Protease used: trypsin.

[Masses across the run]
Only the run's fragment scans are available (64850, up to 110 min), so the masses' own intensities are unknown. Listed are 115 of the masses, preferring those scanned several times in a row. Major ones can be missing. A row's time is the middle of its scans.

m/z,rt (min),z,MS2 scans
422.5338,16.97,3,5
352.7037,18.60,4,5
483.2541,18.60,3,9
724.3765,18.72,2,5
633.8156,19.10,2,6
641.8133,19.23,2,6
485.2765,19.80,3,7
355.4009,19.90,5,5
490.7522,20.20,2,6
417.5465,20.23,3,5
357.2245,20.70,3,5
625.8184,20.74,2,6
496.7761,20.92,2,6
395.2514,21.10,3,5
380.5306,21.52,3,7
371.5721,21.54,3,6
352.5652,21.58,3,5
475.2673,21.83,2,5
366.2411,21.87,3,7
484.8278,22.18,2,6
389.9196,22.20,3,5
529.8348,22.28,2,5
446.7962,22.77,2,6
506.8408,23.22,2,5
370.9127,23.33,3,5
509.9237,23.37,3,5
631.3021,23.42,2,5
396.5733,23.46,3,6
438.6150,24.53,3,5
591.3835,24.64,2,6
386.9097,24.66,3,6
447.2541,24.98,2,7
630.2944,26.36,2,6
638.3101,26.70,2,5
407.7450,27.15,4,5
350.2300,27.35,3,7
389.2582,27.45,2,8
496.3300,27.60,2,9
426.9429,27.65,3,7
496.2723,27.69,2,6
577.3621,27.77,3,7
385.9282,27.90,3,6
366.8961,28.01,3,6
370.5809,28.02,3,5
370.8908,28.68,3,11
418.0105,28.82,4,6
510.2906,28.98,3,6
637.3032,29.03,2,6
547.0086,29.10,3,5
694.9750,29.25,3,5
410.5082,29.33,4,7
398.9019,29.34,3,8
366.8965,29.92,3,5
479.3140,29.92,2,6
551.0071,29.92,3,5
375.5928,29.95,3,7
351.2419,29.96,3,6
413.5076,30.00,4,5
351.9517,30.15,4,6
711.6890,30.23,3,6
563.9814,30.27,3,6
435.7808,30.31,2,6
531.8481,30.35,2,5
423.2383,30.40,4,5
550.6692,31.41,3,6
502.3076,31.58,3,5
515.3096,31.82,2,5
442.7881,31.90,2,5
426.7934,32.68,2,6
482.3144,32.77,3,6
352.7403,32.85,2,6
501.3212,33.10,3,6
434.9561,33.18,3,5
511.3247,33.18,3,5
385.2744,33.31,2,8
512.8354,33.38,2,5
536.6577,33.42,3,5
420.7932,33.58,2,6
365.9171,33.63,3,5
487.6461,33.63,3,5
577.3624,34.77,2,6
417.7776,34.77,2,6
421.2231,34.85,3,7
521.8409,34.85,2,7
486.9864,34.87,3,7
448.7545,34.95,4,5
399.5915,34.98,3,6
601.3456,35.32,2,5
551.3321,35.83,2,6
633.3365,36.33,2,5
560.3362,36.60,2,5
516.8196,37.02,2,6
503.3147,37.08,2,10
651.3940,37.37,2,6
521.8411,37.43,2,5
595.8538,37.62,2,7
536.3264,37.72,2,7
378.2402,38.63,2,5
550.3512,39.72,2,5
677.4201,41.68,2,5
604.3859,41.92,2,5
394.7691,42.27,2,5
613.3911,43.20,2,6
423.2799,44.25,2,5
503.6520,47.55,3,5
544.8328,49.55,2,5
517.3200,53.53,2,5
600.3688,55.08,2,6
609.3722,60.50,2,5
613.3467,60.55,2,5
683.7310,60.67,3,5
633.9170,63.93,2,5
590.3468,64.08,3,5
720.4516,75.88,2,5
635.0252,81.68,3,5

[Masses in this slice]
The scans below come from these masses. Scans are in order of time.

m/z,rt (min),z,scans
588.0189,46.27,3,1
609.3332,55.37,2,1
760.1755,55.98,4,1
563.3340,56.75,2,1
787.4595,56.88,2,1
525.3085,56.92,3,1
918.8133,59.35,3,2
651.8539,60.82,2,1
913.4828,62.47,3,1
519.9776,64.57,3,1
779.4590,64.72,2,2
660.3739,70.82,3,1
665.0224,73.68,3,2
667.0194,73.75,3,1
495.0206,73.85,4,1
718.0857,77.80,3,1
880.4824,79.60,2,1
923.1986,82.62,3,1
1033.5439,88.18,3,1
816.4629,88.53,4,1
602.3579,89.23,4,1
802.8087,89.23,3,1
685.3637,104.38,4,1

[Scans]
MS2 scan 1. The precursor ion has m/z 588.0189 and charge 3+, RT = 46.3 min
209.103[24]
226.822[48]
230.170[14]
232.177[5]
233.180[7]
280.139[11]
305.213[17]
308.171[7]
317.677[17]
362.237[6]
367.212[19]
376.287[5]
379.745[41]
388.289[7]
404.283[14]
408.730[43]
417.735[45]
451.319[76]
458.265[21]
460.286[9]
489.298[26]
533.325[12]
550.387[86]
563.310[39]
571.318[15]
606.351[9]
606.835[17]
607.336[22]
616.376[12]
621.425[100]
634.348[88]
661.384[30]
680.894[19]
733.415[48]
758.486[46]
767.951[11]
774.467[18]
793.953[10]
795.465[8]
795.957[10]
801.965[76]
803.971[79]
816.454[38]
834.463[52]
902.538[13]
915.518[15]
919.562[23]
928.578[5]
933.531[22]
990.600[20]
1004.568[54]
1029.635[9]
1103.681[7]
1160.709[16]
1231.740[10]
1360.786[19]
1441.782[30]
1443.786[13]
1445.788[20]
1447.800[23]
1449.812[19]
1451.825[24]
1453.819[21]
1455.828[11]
Assignments: 451.319 = y1 | 550.387 = y2 | 621.425 = y3 | 758.486 = y4 | 379.745 = y4++ | 1029.635 = y7 | 362.237 = b1 | 563.310 = b3 | 634.348 = b4 | 733.415 = b5 | 834.463 = b6 | 933.531 = b7 | 1004.568 = b8 | 571.318 = b9++ | 606.835 = b10++ | 816.454 = b6-H2O | 915.518 = b7-H2O | 606.351 = a4 | 209.103 = AH internal | 280.139 = AHA internal | 308.171 = VAH internal | 305.213 = tag ion | 607.336 = b10++ isotope
Proposed peptides:
* [TMTpro]-GSNAVTVAHAVK[TMTpro] (prob. 99%)

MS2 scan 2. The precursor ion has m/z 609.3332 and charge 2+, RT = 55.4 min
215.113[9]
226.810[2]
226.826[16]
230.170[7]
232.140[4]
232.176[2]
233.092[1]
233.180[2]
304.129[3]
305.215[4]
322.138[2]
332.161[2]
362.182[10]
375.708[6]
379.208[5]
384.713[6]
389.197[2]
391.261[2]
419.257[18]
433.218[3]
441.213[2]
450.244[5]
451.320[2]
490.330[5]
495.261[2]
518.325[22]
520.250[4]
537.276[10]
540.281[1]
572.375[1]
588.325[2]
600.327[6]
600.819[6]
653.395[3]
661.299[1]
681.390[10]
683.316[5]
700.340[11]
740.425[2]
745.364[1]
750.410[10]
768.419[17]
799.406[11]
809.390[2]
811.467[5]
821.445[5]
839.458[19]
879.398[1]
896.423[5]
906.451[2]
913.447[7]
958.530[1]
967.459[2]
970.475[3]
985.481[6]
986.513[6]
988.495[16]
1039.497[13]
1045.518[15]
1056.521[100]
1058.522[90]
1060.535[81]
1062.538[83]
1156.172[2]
Assignments: 232.140 = y2 | 379.208 = y3 | 450.244 = y4 | 537.276 = y5 | 700.340 = y6 | 799.406 = y7 | 419.257 = b1 | 518.325 = b2 | 681.390 = b3 | 768.419 = b4 | 839.458 = b5 | 215.113 = y2-NH3 | 362.182 = y3-NH3 | 433.218 = y4-NH3 | 520.250 = y5-NH3 | 683.316 = y6-NH3 | 750.410 = b4-H2O | 821.445 = b5-H2O | 391.261 = a1 | 490.330 = a2 | 653.395 = a3 | 740.425 = a4 | 811.467 = a5 | 600.327 = prec-H2O++ | 600.819 = prec-NH3++ | 304.129 = YSA-H2O internal | 322.138 = YSA internal | 305.215 = tag ion
Proposed peptides:
* [TMTpro]-NVYSAFGR (prob. 99%)

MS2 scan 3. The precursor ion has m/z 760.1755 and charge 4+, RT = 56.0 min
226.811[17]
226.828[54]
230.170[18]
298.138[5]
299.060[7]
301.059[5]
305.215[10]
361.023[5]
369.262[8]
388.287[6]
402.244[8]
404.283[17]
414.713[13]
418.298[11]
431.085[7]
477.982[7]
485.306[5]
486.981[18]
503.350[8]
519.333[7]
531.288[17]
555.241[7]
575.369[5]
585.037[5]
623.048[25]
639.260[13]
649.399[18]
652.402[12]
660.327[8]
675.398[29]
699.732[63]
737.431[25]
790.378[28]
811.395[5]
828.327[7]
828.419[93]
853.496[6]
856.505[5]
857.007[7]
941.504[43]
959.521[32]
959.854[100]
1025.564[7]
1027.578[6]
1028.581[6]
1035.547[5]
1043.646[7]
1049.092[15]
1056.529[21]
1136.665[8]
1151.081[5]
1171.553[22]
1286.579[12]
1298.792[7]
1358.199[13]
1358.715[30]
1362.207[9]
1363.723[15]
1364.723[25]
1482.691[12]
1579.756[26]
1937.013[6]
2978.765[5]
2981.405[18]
Assignments: 402.244 = y3 | 531.288 = y4 | 660.327 = y5 | 828.419 = y7 | 414.713 = y7++ | 941.504 = y8 | 1056.529 = y9 | 1171.553 = y10 | 1286.579 = y11 | 1482.691 = y13 | 1579.756 = y14 | 790.378 = y14++ | 1151.081 = y18++ | 369.262 = b1++ | 485.306 = b3++ | 486.981 = b5+++ | 519.333 = b6+++ | 623.048 = b9+++ | 1049.092 = b11++ | 699.732 = b11+++ | 737.431 = b12+++ | 811.395 = y7-NH3 | 298.138 = PAE internal | 555.241 = PAEEQ internal | 639.260 = PPVDDD internal | 305.215 = tag ion
Proposed peptides:
* [TMTpro]-K[TMTpro]TMGK[TMTpro]PPVDDDIPAEEQVR (prob. 99%)

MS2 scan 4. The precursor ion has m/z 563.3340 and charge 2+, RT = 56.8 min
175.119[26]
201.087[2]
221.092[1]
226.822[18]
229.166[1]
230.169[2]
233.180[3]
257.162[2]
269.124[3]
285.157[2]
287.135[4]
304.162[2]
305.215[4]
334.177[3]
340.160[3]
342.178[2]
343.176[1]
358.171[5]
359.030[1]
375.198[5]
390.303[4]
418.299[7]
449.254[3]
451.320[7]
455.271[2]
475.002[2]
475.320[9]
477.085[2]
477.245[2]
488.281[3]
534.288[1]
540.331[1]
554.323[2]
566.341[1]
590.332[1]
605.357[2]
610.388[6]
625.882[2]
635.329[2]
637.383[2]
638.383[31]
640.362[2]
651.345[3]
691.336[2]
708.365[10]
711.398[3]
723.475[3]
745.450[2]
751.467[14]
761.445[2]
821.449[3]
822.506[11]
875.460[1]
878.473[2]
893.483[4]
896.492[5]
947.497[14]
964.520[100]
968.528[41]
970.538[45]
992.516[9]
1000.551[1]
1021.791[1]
Assignments: 175.119 = y1 | 304.162 = y2 | 375.198 = y3 | 488.281 = y4 | 651.345 = y5 | 708.365 = y6 | 418.299 = b1 | 475.320 = b2 | 638.383 = b3 | 751.467 = b4 | 822.506 = b5 | 287.135 = y2-NH3 | 358.171 = y3-NH3 | 691.336 = y6-NH3 | 390.303 = a1 | 610.388 = a3 | 723.475 = a4 | 554.323 = prec-H2O++ | 334.177 = GYI internal | 305.215 = tag ion
Proposed peptides:
* [TMTpro]-LGYIAER (prob. 99%)

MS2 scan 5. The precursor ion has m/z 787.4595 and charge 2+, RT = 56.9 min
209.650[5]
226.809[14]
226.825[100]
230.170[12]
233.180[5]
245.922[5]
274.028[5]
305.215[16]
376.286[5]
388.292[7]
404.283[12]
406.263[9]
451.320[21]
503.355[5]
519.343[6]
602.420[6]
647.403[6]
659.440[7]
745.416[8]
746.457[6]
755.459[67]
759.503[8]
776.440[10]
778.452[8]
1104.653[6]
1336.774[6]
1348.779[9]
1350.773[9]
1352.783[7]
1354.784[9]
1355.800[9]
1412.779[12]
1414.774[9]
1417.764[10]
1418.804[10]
Assignments: 451.320 = y1 | 406.263 = b1 | 519.343 = b2 | 647.403 = b3 | 776.440 = b4 | 1104.653 = y7-CH4SO | 755.459 = prec-CH4SO++ | 778.452 = prec-H2O++ | 305.215 = tag ion
Proposed peptides:
* [TMTpro]-TLQESLM[Oxidation]K[TMTpro] (prob. 90%)

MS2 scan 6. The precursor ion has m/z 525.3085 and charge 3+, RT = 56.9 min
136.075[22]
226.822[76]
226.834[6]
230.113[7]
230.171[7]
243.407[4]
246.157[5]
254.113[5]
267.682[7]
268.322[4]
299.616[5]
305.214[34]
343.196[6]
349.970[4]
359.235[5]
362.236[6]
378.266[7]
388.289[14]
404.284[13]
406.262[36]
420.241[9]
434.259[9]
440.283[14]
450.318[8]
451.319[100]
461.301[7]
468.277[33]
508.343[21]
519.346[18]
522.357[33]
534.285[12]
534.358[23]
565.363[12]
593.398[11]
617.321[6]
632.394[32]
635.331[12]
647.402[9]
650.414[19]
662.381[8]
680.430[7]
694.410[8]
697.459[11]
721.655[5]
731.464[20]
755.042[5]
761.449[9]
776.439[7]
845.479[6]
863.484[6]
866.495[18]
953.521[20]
The same neutral mass as scan 5, at another charge and at about the same time. Recurring here: scan 5's b1, b2, b3, b4 and y1.
Assignments: 451.319 = y1 | 406.262 = b1 | 519.346 = b2 | 647.402 = b3 | 776.439 = b4 | 863.484 = b5 | 534.358 = y2-CH4SO | 694.410 = y3-NH3 | 845.479 = b5-H2O | 378.266 = a1 | 305.214 = tag ion
Proposed peptides:
* [TMTpro]-TLQESLM[Oxidation]K[TMTpro] (prob. 99%)

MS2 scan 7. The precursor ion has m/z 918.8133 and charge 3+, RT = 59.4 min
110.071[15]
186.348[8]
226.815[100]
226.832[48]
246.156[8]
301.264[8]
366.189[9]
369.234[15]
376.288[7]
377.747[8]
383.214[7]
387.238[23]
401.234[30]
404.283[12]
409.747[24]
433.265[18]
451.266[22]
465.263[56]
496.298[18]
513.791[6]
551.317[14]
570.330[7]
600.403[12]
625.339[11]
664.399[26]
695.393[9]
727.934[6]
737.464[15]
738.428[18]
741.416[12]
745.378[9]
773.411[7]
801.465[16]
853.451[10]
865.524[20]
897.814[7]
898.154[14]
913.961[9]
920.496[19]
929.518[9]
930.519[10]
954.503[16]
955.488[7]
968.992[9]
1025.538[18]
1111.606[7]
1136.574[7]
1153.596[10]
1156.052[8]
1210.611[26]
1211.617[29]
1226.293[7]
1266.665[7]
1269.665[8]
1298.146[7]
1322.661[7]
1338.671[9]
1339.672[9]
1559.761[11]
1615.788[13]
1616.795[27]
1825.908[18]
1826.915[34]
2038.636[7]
Assignments: 246.156 = y2 | 383.214 = y3 | 496.298 = y4 | 625.339 = y5 | 738.428 = y6 | 853.451 = y7 | 954.503 = y8 | 1025.538 = y9 | 1153.596 = y10 | 1210.611 = y11 | 1338.671 = y12 | 1615.788 = y15 | 1825.908 = y17 | 404.283 = b1 | 551.317 = b2 | 664.399 = b3 | 801.465 = b4 | 401.234 = b4++ | 929.518 = b5 | 465.263 = b5++ | 513.791 = b6++ | 570.330 = b7++ | 366.189 = y3-NH3 | 1136.574 = y10-NH3 | 600.403 = b3-CH4SO | 737.464 = b4-CH4SO | 865.524 = b5-CH4SO | 376.288 = a1 | 110.071 = Imm-H | 930.519 = b5 isotope | 1211.617 = y11 isotope | 1339.672 = y12 isotope | 1826.915 = y17 isotope
Proposed peptides:
* [TMTpro]-VM[Oxidation]IHQPLGGYQGQATDIEIHAR (prob. 99%)

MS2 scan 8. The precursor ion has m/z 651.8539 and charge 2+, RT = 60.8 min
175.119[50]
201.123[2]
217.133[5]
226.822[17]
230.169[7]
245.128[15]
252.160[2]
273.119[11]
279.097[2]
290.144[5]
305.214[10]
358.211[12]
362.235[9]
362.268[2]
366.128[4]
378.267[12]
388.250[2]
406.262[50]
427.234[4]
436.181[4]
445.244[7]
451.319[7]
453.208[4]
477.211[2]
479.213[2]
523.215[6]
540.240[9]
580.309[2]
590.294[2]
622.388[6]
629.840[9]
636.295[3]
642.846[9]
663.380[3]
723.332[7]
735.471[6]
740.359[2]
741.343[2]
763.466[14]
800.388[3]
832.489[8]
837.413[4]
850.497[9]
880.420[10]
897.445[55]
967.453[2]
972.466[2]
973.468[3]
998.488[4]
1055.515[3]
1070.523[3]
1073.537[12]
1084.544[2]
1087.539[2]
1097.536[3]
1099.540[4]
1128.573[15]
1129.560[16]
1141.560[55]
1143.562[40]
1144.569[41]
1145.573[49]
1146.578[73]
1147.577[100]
Assignments: 175.119 = y1 | 290.144 = y2 | 453.208 = y3 | 540.240 = y4 | 800.388 = y6 | 897.445 = y7 | 406.262 = b1 | 763.466 = b4 | 850.497 = b5 | 273.119 = y2-NH3 | 436.181 = y3-NH3 | 523.215 = y4-NH3 | 636.295 = y5-NH3 | 880.420 = y7-NH3 | 832.489 = b5-H2O | 378.267 = a1 | 622.388 = a3 | 735.471 = a4 | 642.846 = prec-H2O++ | 358.211 = PFI internal | 366.128 = SYD internal | 445.244 = PFIS internal | 479.213 = ISYD internal | 723.332 = PFISYD internal | 305.214 = tag ion
Proposed peptides:
* [TMTpro]-TPFISYDR (prob. 99%)

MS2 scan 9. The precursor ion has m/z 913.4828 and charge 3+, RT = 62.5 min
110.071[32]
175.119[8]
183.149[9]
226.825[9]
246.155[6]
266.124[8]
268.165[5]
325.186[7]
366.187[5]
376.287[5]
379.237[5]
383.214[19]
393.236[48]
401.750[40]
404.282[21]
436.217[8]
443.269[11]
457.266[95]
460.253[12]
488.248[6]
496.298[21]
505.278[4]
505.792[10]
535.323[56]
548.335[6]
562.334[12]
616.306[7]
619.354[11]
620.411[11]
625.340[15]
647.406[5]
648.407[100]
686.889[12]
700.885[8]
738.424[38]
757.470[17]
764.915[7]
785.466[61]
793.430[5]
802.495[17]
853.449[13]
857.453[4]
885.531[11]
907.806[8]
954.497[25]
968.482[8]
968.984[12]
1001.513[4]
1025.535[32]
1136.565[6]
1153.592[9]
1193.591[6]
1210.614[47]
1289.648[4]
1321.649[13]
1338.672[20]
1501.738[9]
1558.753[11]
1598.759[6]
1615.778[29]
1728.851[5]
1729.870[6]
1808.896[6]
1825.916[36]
Relative to scan 7, the neutral mass is about 15.99 Da lighter. Recurring here: that scan's y7, y8, y9, y10, y11, y12, y15 and y17. Moved by the same mass, divided by the ion's charge: that scan's b2 to 535.323, b3 to 648.407, b4 to 785.466, b4++ to 393.236, b5++ to 457.266.
Assignments: 175.119 = y1 | 246.155 = y2 | 383.214 = y3 | 496.298 = y4 | 625.340 = y5 | 738.424 = y6 | 853.449 = y7 | 954.497 = y8 | 1025.535 = y9 | 1153.592 = y10 | 1210.614 = y11 | 1338.672 = y12 | 1501.738 = y13 | 1558.753 = y14 | 1615.778 = y15 | 1728.851 = y16 | 1825.916 = y17 | 404.282 = b1 | 535.323 = b2 | 648.407 = b3 | 785.466 = b4 | 393.236 = b4++ | 457.266 = b5++ | 505.792 = b6++ | 562.334 = b7++ | 619.354 = b9++ | 700.885 = b10++ | 764.915 = b11++ | 793.430 = b12++ | 857.453 = b13++ | 366.187 = y3-NH3 | 1136.565 = y10-NH3 | 1193.591 = y11-NH3 | 1321.649 = y12-NH3 | 1598.759 = y15-NH3 | 1808.896 = y17-NH3 | 968.482 = y18-H2O++ | 968.984 = y18-NH3++ | 376.287 = a1 | 620.411 = a3 | 757.470 = a4 | 907.806 = prec-NH3+++ | 266.124 = HQ internal | 268.165 = PLG internal | 325.186 = PLGG internal | 488.248 = PLGGY internal | 616.306 = PLGGYQ internal | 110.071 = Imm-H
Proposed peptides:
* [TMTpro]-VMIHQPLGGYQGQATDIEIHAR (prob. 99%)

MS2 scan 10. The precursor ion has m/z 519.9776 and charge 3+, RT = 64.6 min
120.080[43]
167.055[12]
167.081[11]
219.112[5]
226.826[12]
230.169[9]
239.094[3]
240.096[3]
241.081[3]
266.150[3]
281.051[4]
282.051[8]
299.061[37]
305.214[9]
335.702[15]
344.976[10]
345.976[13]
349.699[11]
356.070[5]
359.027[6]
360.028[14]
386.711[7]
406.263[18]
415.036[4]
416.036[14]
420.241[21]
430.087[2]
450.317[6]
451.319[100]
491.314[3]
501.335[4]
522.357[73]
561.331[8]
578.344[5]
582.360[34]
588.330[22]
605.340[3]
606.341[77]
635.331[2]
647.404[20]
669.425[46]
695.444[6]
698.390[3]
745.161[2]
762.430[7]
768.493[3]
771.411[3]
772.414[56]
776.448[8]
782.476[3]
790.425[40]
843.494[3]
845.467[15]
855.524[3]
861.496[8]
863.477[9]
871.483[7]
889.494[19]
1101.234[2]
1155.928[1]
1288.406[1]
Against scan 6, this peptide measures about 15.99 Da lighter. Recurring here: that scan's b1, b3, b4, b5 and y1.
Assignments: 451.319 = y1 | 582.360 = y2 | 695.444 = y3 | 782.476 = y4 | 406.263 = b1 | 647.404 = b3 | 776.448 = b4 | 863.477 = b5 | 501.335 = b2-H2O | 845.467 = b5-H2O | 305.214 = tag ion
Proposed peptides:
* [TMTpro]-TLQESLMK[TMTpro] (prob. 99%)

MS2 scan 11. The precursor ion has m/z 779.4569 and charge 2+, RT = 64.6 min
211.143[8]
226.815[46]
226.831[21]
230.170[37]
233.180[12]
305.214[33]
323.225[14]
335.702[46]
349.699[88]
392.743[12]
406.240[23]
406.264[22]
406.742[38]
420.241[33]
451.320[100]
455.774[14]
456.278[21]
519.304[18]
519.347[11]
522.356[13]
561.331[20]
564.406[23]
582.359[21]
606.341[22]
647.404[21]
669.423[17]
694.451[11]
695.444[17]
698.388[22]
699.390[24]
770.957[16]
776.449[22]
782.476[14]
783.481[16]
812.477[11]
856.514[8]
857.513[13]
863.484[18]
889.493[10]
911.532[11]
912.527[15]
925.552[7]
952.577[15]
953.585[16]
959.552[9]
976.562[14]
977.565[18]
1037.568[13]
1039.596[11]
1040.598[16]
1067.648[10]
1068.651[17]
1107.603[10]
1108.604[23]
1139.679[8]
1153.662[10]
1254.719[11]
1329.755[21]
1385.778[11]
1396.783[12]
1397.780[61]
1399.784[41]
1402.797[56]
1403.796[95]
The same neutral mass as scan 10, at another charge and at about the same time. Recurring here: scan 10's b1, b3, b4, b5, y1, y2, y3 and y4.
Assignments: 451.320 = y1 | 582.359 = y2 | 695.444 = y3 | 782.476 = y4 | 406.264 = b1 | 519.347 = b2 | 647.404 = b3 | 776.449 = b4 | 863.484 = b5 | 976.562 = b6 | 1107.603 = b7 | 770.957 = prec-NH3++ | 305.214 = tag ion
Proposed peptides:
* [TMTpro]-TLQESLMK[TMTpro] (prob. 90%)

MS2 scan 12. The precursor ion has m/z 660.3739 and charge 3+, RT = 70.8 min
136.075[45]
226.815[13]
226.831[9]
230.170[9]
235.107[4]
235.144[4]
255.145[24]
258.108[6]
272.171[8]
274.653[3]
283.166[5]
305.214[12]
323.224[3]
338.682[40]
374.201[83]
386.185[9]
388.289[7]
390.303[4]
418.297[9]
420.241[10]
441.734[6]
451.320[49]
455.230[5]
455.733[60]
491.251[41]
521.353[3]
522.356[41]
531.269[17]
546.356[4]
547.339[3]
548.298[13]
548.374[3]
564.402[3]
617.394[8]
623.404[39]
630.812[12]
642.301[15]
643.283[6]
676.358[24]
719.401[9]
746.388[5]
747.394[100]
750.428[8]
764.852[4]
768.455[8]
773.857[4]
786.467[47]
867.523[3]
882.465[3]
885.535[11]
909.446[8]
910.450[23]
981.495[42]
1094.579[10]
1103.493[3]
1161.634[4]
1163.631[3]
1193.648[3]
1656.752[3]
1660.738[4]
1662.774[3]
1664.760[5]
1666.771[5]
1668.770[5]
Assignments: 451.320 = y1 | 522.356 = y2 | 623.404 = y3 | 786.467 = y4 | 885.535 = y5 | 420.241 = b1 | 548.298 = b3 | 676.358 = b4 | 747.394 = b5 | 910.450 = b6 | 981.495 = b7 | 1094.579 = b8 | 1193.648 = b9 | 768.455 = y4-H2O | 867.523 = y5-H2O | 531.269 = b3-NH3 | 719.401 = a5 | 882.465 = a6 | 235.107 = AY internal | 136.075 = Imm-Y | 305.214 = tag ion
Proposed peptides:
* [TMTpro]-N[Deamidated]GAQAYALVYTAK[TMTpro] (prob. 99%)

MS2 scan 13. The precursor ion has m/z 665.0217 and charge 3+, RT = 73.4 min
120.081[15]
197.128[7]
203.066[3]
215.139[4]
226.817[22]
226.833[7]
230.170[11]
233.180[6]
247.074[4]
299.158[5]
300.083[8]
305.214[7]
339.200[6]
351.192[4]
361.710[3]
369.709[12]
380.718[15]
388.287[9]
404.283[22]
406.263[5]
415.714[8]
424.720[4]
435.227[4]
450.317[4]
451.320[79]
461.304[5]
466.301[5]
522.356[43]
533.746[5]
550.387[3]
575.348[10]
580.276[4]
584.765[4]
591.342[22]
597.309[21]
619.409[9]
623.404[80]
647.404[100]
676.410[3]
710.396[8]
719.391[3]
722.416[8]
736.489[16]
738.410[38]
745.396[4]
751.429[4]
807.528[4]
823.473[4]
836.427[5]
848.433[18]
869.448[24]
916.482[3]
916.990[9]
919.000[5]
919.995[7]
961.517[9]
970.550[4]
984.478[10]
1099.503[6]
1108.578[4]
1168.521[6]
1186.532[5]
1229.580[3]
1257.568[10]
Assignments: 451.320 = y1 | 522.356 = y2 | 623.404 = y3 | 736.489 = y4 | 807.528 = y5 | 404.283 = b1 | 461.304 = b2 | 575.348 = b3 | 722.416 = b4 | 869.448 = b5 | 984.478 = b6 | 1099.503 = b7 | 1186.532 = b8 | 1257.568 = b9 | 1168.521 = b8-H2O | 1229.580 = a9 | 197.128 = IT-H2O internal | 203.066 = DS internal | 215.139 = IT internal | 120.081 = Imm-F | 305.214 = tag ion
Proposed peptides:
* [TMTpro]-VGNFM[Oxidation]DDSAITAK[TMTpro] (prob. 99%)

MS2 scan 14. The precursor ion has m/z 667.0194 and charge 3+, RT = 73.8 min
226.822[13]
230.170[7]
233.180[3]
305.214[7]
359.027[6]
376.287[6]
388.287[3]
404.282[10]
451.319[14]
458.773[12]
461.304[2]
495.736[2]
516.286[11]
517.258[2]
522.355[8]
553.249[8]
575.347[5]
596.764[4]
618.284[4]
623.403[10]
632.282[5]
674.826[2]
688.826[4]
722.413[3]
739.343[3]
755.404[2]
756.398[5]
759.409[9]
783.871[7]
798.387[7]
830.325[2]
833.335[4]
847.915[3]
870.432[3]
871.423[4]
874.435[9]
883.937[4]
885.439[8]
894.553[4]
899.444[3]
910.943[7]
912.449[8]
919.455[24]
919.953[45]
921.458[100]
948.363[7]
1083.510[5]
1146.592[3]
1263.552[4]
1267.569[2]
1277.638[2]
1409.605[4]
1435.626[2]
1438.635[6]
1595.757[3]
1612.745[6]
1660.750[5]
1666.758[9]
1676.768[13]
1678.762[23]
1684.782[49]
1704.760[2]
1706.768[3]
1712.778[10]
Assignments: -
Proposed peptides: no peptide assigned

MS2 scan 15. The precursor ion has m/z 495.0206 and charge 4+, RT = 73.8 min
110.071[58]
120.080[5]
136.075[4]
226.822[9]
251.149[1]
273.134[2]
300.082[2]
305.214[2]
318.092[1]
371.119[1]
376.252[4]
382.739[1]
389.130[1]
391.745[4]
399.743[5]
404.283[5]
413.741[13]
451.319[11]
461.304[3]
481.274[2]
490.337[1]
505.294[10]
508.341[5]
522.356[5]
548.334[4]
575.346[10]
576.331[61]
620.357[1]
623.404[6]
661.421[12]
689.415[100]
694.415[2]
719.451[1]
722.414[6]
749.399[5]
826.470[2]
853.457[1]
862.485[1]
Relative to scan 13, the neutral mass is about 15.99 Da lighter. The peaks in common include scan 13's b1, b2, b3, b4, y1, y2 and y3. Shifted by that mass: scan 13's b5 to 853.457.
Assignments: 451.319 = y1 | 522.356 = y2 | 623.404 = y3 | 505.294 = y7++ | 404.283 = b1 | 461.304 = b2 | 575.346 = b3 | 722.414 = b4 | 853.457 = b5 | 694.415 = a4 | 120.080 = Imm-F | 305.214 = tag ion
Proposed peptides:
* [TMTpro]-VGNFMDDSAITAK[TMTpro] (prob. 99%)

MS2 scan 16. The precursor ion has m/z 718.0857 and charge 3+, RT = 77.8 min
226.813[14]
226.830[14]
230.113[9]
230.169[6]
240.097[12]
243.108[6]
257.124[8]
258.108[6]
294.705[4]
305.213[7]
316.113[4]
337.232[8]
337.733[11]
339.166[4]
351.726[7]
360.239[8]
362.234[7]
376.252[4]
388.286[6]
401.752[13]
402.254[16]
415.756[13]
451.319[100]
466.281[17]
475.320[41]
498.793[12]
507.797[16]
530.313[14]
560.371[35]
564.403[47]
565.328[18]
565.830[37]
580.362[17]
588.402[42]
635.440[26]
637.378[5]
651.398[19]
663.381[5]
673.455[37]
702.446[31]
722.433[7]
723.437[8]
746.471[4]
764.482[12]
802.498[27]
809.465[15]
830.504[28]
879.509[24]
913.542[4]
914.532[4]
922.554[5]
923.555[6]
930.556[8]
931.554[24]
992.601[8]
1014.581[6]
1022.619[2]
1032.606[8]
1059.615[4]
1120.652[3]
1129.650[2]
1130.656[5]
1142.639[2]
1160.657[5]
Assignments: 451.319 = y1 | 564.403 = y2 | 635.440 = y3 | 764.482 = y4 | 879.509 = y5 | 992.601 = y6 | 1120.652 = y7 | 362.234 = b1 | 475.320 = b2 | 588.402 = b3 | 702.446 = b4 | 830.504 = b5 | 931.554 = b6 | 1032.606 = b7 | 1160.657 = b8 | 746.471 = y4-H2O | 913.542 = b6-H2O | 914.532 = b6-NH3 | 1014.581 = b7-H2O | 1142.639 = b8-H2O | 230.113 = QT internal | 243.108 = NQ internal | 316.113 = DEA internal | 305.213 = tag ion
Proposed peptides:
* [TMTpro]-GILNQTTQLDEALK[TMTpro] (prob. 99%)
Another precursor seems to contribute: [TMTpro]-AALLEQQAVLSAAEK[TMTpro], charge 3, m/z 717.43; its peaks: 560.371 = b3 | 580.362 = y2 | 651.398 = y3 | 673.455 = b4 | 722.433 = y4 | 802.498 = b5 | 809.465 = y5 | 922.554 = y6 | 930.556 = b6 | 1129.650 = b8

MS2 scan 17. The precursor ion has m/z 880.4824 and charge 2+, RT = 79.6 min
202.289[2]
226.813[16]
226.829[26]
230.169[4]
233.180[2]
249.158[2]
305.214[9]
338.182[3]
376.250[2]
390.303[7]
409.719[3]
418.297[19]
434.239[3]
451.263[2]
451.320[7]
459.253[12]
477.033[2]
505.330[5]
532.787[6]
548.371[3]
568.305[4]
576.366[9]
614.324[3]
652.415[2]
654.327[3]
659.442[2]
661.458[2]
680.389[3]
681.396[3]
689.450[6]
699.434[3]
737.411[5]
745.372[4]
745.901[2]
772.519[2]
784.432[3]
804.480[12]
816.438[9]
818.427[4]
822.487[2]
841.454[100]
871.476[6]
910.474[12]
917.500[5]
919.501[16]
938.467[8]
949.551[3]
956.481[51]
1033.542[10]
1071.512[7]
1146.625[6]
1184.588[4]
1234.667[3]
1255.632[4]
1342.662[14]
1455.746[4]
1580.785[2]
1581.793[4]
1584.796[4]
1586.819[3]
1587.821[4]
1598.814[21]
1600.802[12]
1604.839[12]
Assignments: 338.182 = y2 | 451.263 = y3 | 614.324 = y4 | 784.432 = y6 | 841.454 = y7 | 956.481 = y8 | 1071.512 = y9 | 1184.588 = y10 | 1255.632 = y11 | 1342.662 = y12 | 418.297 = b1 | 505.330 = b2 | 576.366 = b3 | 689.450 = b4 | 804.480 = b5 | 919.501 = b6 | 1033.542 = b8 | 1146.625 = b9 | 434.239 = y3-NH3 | 390.303 = a1 | 548.371 = a3 | 661.458 = a4 | 871.476 = prec-H2O++ | 305.214 = tag ion
Proposed peptides:
* [TMTpro]-LSALDN[Deamidated]GGIYLYR (prob. 99%)

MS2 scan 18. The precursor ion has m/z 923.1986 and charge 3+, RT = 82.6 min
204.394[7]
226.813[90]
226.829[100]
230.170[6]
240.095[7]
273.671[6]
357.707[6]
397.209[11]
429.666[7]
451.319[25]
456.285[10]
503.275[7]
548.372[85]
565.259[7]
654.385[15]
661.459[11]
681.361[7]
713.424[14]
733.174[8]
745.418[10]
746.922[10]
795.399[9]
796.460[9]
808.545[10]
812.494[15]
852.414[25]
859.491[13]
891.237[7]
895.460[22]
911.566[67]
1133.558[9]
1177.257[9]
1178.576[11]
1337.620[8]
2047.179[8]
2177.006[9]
Assignments: 451.319 = y1 | 548.372 = y2 | 661.459 = y3 | 713.424 = b4 | 812.494 = b5 | 911.566 = b6 | 456.285 = b6++ | 654.385 = b10++ | 746.922 = b12++ | 796.460 = b13++ | 397.209 = PLDA internal
Proposed peptides:
* [TMTpro]-HTGLVVPLDAANVDTDAIIPK[TMTpro] (prob. 90%)

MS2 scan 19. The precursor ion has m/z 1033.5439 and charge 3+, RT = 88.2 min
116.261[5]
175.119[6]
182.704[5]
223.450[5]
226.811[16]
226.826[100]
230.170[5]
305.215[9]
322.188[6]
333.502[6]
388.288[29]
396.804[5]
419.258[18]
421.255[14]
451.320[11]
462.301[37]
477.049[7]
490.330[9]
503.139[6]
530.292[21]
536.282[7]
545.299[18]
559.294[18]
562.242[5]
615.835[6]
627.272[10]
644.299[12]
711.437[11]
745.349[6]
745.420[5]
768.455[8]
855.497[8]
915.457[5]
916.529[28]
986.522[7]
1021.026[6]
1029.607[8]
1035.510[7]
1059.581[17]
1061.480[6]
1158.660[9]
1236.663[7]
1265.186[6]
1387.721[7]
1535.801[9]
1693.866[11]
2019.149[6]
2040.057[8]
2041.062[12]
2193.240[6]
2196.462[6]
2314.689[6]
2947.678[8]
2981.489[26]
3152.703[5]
Assignments: 175.119 = y1 | 322.188 = y2 | 421.255 = y3 | 536.282 = y4 | 916.529 = y8 | 1029.607 = y9 | 1158.660 = y10 | 1387.721 = y12 | 915.457 = y16++ | 2040.057 = y18 | 1236.663 = y19++ | 1265.186 = y20++ | 419.258 = b1 | 627.272 = b3 | 1059.581 = b4 | 530.292 = b4++ | 1035.510 = b13++ | 305.215 = tag ion | 2041.062 = y18 isotope
Proposed peptides:
* [TMTpro]-NC[Trioxidation]GK[TMTpro]PLHSAFNDEIPAIVDVFR (prob. 90%)

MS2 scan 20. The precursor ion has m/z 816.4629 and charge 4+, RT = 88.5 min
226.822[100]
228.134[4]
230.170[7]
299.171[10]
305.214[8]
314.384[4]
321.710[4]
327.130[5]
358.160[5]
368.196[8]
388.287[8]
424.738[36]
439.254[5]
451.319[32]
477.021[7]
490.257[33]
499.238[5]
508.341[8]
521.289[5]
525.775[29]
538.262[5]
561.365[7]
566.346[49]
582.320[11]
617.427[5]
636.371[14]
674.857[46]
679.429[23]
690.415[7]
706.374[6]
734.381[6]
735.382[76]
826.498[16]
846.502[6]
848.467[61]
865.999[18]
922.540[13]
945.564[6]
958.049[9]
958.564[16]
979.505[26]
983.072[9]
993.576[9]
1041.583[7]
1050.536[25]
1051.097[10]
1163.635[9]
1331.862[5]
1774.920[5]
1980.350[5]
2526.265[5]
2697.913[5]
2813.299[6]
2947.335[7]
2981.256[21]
Assignments: 451.319 = y1 | 566.346 = y2 | 679.429 = y3 | 826.498 = y4 | 1041.583 = y6 | 865.999 = y9++ | 922.540 = y10++ | 958.049 = y11++ | 993.576 = y12++ | 521.289 = b2 | 735.382 = b4 | 848.467 = b5 | 979.505 = b6 | 1050.536 = b7 | 1163.635 = b8 | 983.072 = b13++ | 228.134 = LN internal | 299.171 = ALN internal | 561.365 = K[TMTpro]Q internal | 617.427 = AIK[TMTpro] internal | 305.214 = tag ion
Proposed peptides:
* [TMTpro]-SEVDIMALNAAIK[TMTpro]QESQFIDK[TMTpro] (prob. 99%)

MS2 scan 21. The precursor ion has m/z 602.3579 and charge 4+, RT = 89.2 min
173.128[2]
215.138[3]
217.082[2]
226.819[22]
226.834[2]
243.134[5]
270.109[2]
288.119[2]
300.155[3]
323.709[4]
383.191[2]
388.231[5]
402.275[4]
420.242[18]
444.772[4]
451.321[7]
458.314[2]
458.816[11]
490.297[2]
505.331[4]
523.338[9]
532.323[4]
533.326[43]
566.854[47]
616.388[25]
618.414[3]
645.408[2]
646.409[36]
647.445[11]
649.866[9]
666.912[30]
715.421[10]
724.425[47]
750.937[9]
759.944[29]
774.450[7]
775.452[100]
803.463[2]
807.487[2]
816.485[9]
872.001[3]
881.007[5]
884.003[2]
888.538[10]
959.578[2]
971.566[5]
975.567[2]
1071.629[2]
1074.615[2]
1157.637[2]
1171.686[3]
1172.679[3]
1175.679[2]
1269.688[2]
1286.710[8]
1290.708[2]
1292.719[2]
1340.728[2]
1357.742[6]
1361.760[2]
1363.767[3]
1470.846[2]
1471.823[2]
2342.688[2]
Assignments: 451.321 = y1 | 647.445 = y3 | 402.275 = y4++ | 458.816 = y5++ | 523.338 = y6++ | 566.854 = y7++ | 616.388 = y8++ | 666.912 = y9++ | 724.425 = y10++ | 759.944 = y11++ | 816.485 = y12++ | 881.007 = y13++ | 420.242 = b1 | 533.326 = b2 | 646.409 = b3 | 775.452 = b4 | 888.538 = b5 | 959.578 = b6 | 1361.760 = b10 | 715.421 = y10-H2O++ | 750.937 = y11-H2O++ | 807.487 = y12-H2O++ | 872.001 = y13-H2O++ | 1157.637 = b8-H2O | 505.331 = a2 | 618.414 = a3 | 215.138 = LE-CO internal | 217.082 = DT internal | 243.134 = LE internal | 270.109 = ADT-H2O internal | 288.119 = ADT internal | 300.155 = LAD internal
Proposed peptides:
* [TMTpro]-DILELADTVSELRPVK[TMTpro] (prob. 99%)

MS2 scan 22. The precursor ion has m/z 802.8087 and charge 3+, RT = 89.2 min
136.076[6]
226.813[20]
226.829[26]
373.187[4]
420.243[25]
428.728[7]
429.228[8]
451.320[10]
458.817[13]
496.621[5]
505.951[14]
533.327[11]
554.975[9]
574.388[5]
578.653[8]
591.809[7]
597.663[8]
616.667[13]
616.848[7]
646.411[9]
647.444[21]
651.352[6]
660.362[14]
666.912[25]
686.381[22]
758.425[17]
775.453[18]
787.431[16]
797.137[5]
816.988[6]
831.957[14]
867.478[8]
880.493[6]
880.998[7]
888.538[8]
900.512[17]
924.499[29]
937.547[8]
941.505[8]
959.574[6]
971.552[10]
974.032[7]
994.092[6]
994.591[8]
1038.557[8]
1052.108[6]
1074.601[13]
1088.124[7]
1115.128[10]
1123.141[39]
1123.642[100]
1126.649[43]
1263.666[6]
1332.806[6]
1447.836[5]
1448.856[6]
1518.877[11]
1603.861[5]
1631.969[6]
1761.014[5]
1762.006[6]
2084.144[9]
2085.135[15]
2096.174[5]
The same neutral mass as scan 21, in a different charge state and at about the same time. Recurring here: that scan's b4, b5, b6, y1, y3, y5++, y9++ and y13++.
Assignments: 451.320 = y1 | 647.444 = y3 | 458.817 = y5++ | 1332.806 = y9 | 666.912 = y9++ | 1447.836 = y10 | 1518.877 = y11 | 1631.969 = y12 | 1761.014 = y13 | 880.998 = y13++ | 937.547 = y14++ | 994.092 = y15++ | 420.243 = b1 | 533.327 = b2 | 646.411 = b3 | 775.453 = b4 | 888.538 = b5 | 959.574 = b6 | 1074.601 = b7 | 1603.861 = b12 | 880.493 = b13++ | 797.137 = prec-NH3+++ | 994.591 = y15++ isotope | 1762.006 = y13 isotope
Proposed peptides:
* [TMTpro]-DILELADTVSELRPVK[TMTpro] (prob. 99%)

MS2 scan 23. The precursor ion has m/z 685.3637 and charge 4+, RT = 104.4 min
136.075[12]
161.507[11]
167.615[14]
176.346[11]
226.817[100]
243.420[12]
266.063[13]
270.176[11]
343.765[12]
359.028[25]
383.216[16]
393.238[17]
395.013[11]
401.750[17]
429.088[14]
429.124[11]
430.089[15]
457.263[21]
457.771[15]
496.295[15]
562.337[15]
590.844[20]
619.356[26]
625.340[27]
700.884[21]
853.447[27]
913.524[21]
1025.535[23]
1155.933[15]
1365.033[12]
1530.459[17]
The same neutral mass as scan 9, at another charge, but 42 min later. Recurring here: that scan's b7++, b9++, b10++, y3, y4, y5, y7 and y9.
Assignments: 383.216 = y3 | 496.295 = y4 | 625.340 = y5 | 853.447 = y7 | 1025.535 = y9 | 393.238 = b4++ | 913.524 = b5 | 457.263 = b5++ | 562.337 = b7++ | 590.844 = b8++ | 619.356 = b9++ | 700.884 = b10++ | 136.075 = Imm-Y
Proposed peptides:
* [TMTpro]-VMIHQPLGGYQGQATDIEIHAR (prob. 99%)

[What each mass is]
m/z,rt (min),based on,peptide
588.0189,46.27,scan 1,[TMTpro]-GSNAVTVAHAVK[TMTpro]
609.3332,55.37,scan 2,[TMTpro]-NVYSAFGR
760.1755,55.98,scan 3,[TMTpro]-K[TMTpro]TMGK[TMTpro]PPVDDDIPAEEQVR
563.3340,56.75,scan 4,[TMTpro]-LGYIAER
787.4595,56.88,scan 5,[TMTpro]-TLQESLM[Oxidation]K[TMTpro]
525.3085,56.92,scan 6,[TMTpro]-TLQESLM[Oxidation]K[TMTpro]
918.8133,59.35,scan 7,[TMTpro]-VM[Oxidation]IHQPLGGYQGQATDIEIHAR
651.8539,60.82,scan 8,[TMTpro]-TPFISYDR
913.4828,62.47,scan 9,[TMTpro]-VMIHQPLGGYQGQATDIEIHAR
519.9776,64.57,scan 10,[TMTpro]-TLQESLMK[TMTpro]
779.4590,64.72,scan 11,[TMTpro]-TLQESLMK[TMTpro]
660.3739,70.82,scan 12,[TMTpro]-N[Deamidated]GAQAYALVYTAK[TMTpro]
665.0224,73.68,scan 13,[TMTpro]-VGNFM[Oxidation]DDSAITAK[TMTpro]
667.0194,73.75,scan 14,no label
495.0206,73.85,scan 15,[TMTpro]-VGNFMDDSAITAK[TMTpro]
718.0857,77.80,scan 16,[TMTpro]-GILNQTTQLDEALK[TMTpro]
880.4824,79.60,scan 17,[TMTpro]-LSALDN[Deamidated]GGIYLYR
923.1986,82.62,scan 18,[TMTpro]-HTGLVVPLDAANVDTDAIIPK[TMTpro]
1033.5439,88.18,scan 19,[TMTpro]-NC[Trioxidation]GK[TMTpro]PLHSAFNDEIPAIVDVFR
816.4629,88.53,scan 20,[TMTpro]-SEVDIMALNAAIK[TMTpro]QESQFIDK[TMTpro]
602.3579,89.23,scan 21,[TMTpro]-DILELADTVSELRPVK[TMTpro]
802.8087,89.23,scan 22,[TMTpro]-DILELADTVSELRPVK[TMTpro]
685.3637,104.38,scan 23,[TMTpro]-VMIHQPLGGYQGQATDIEIHAR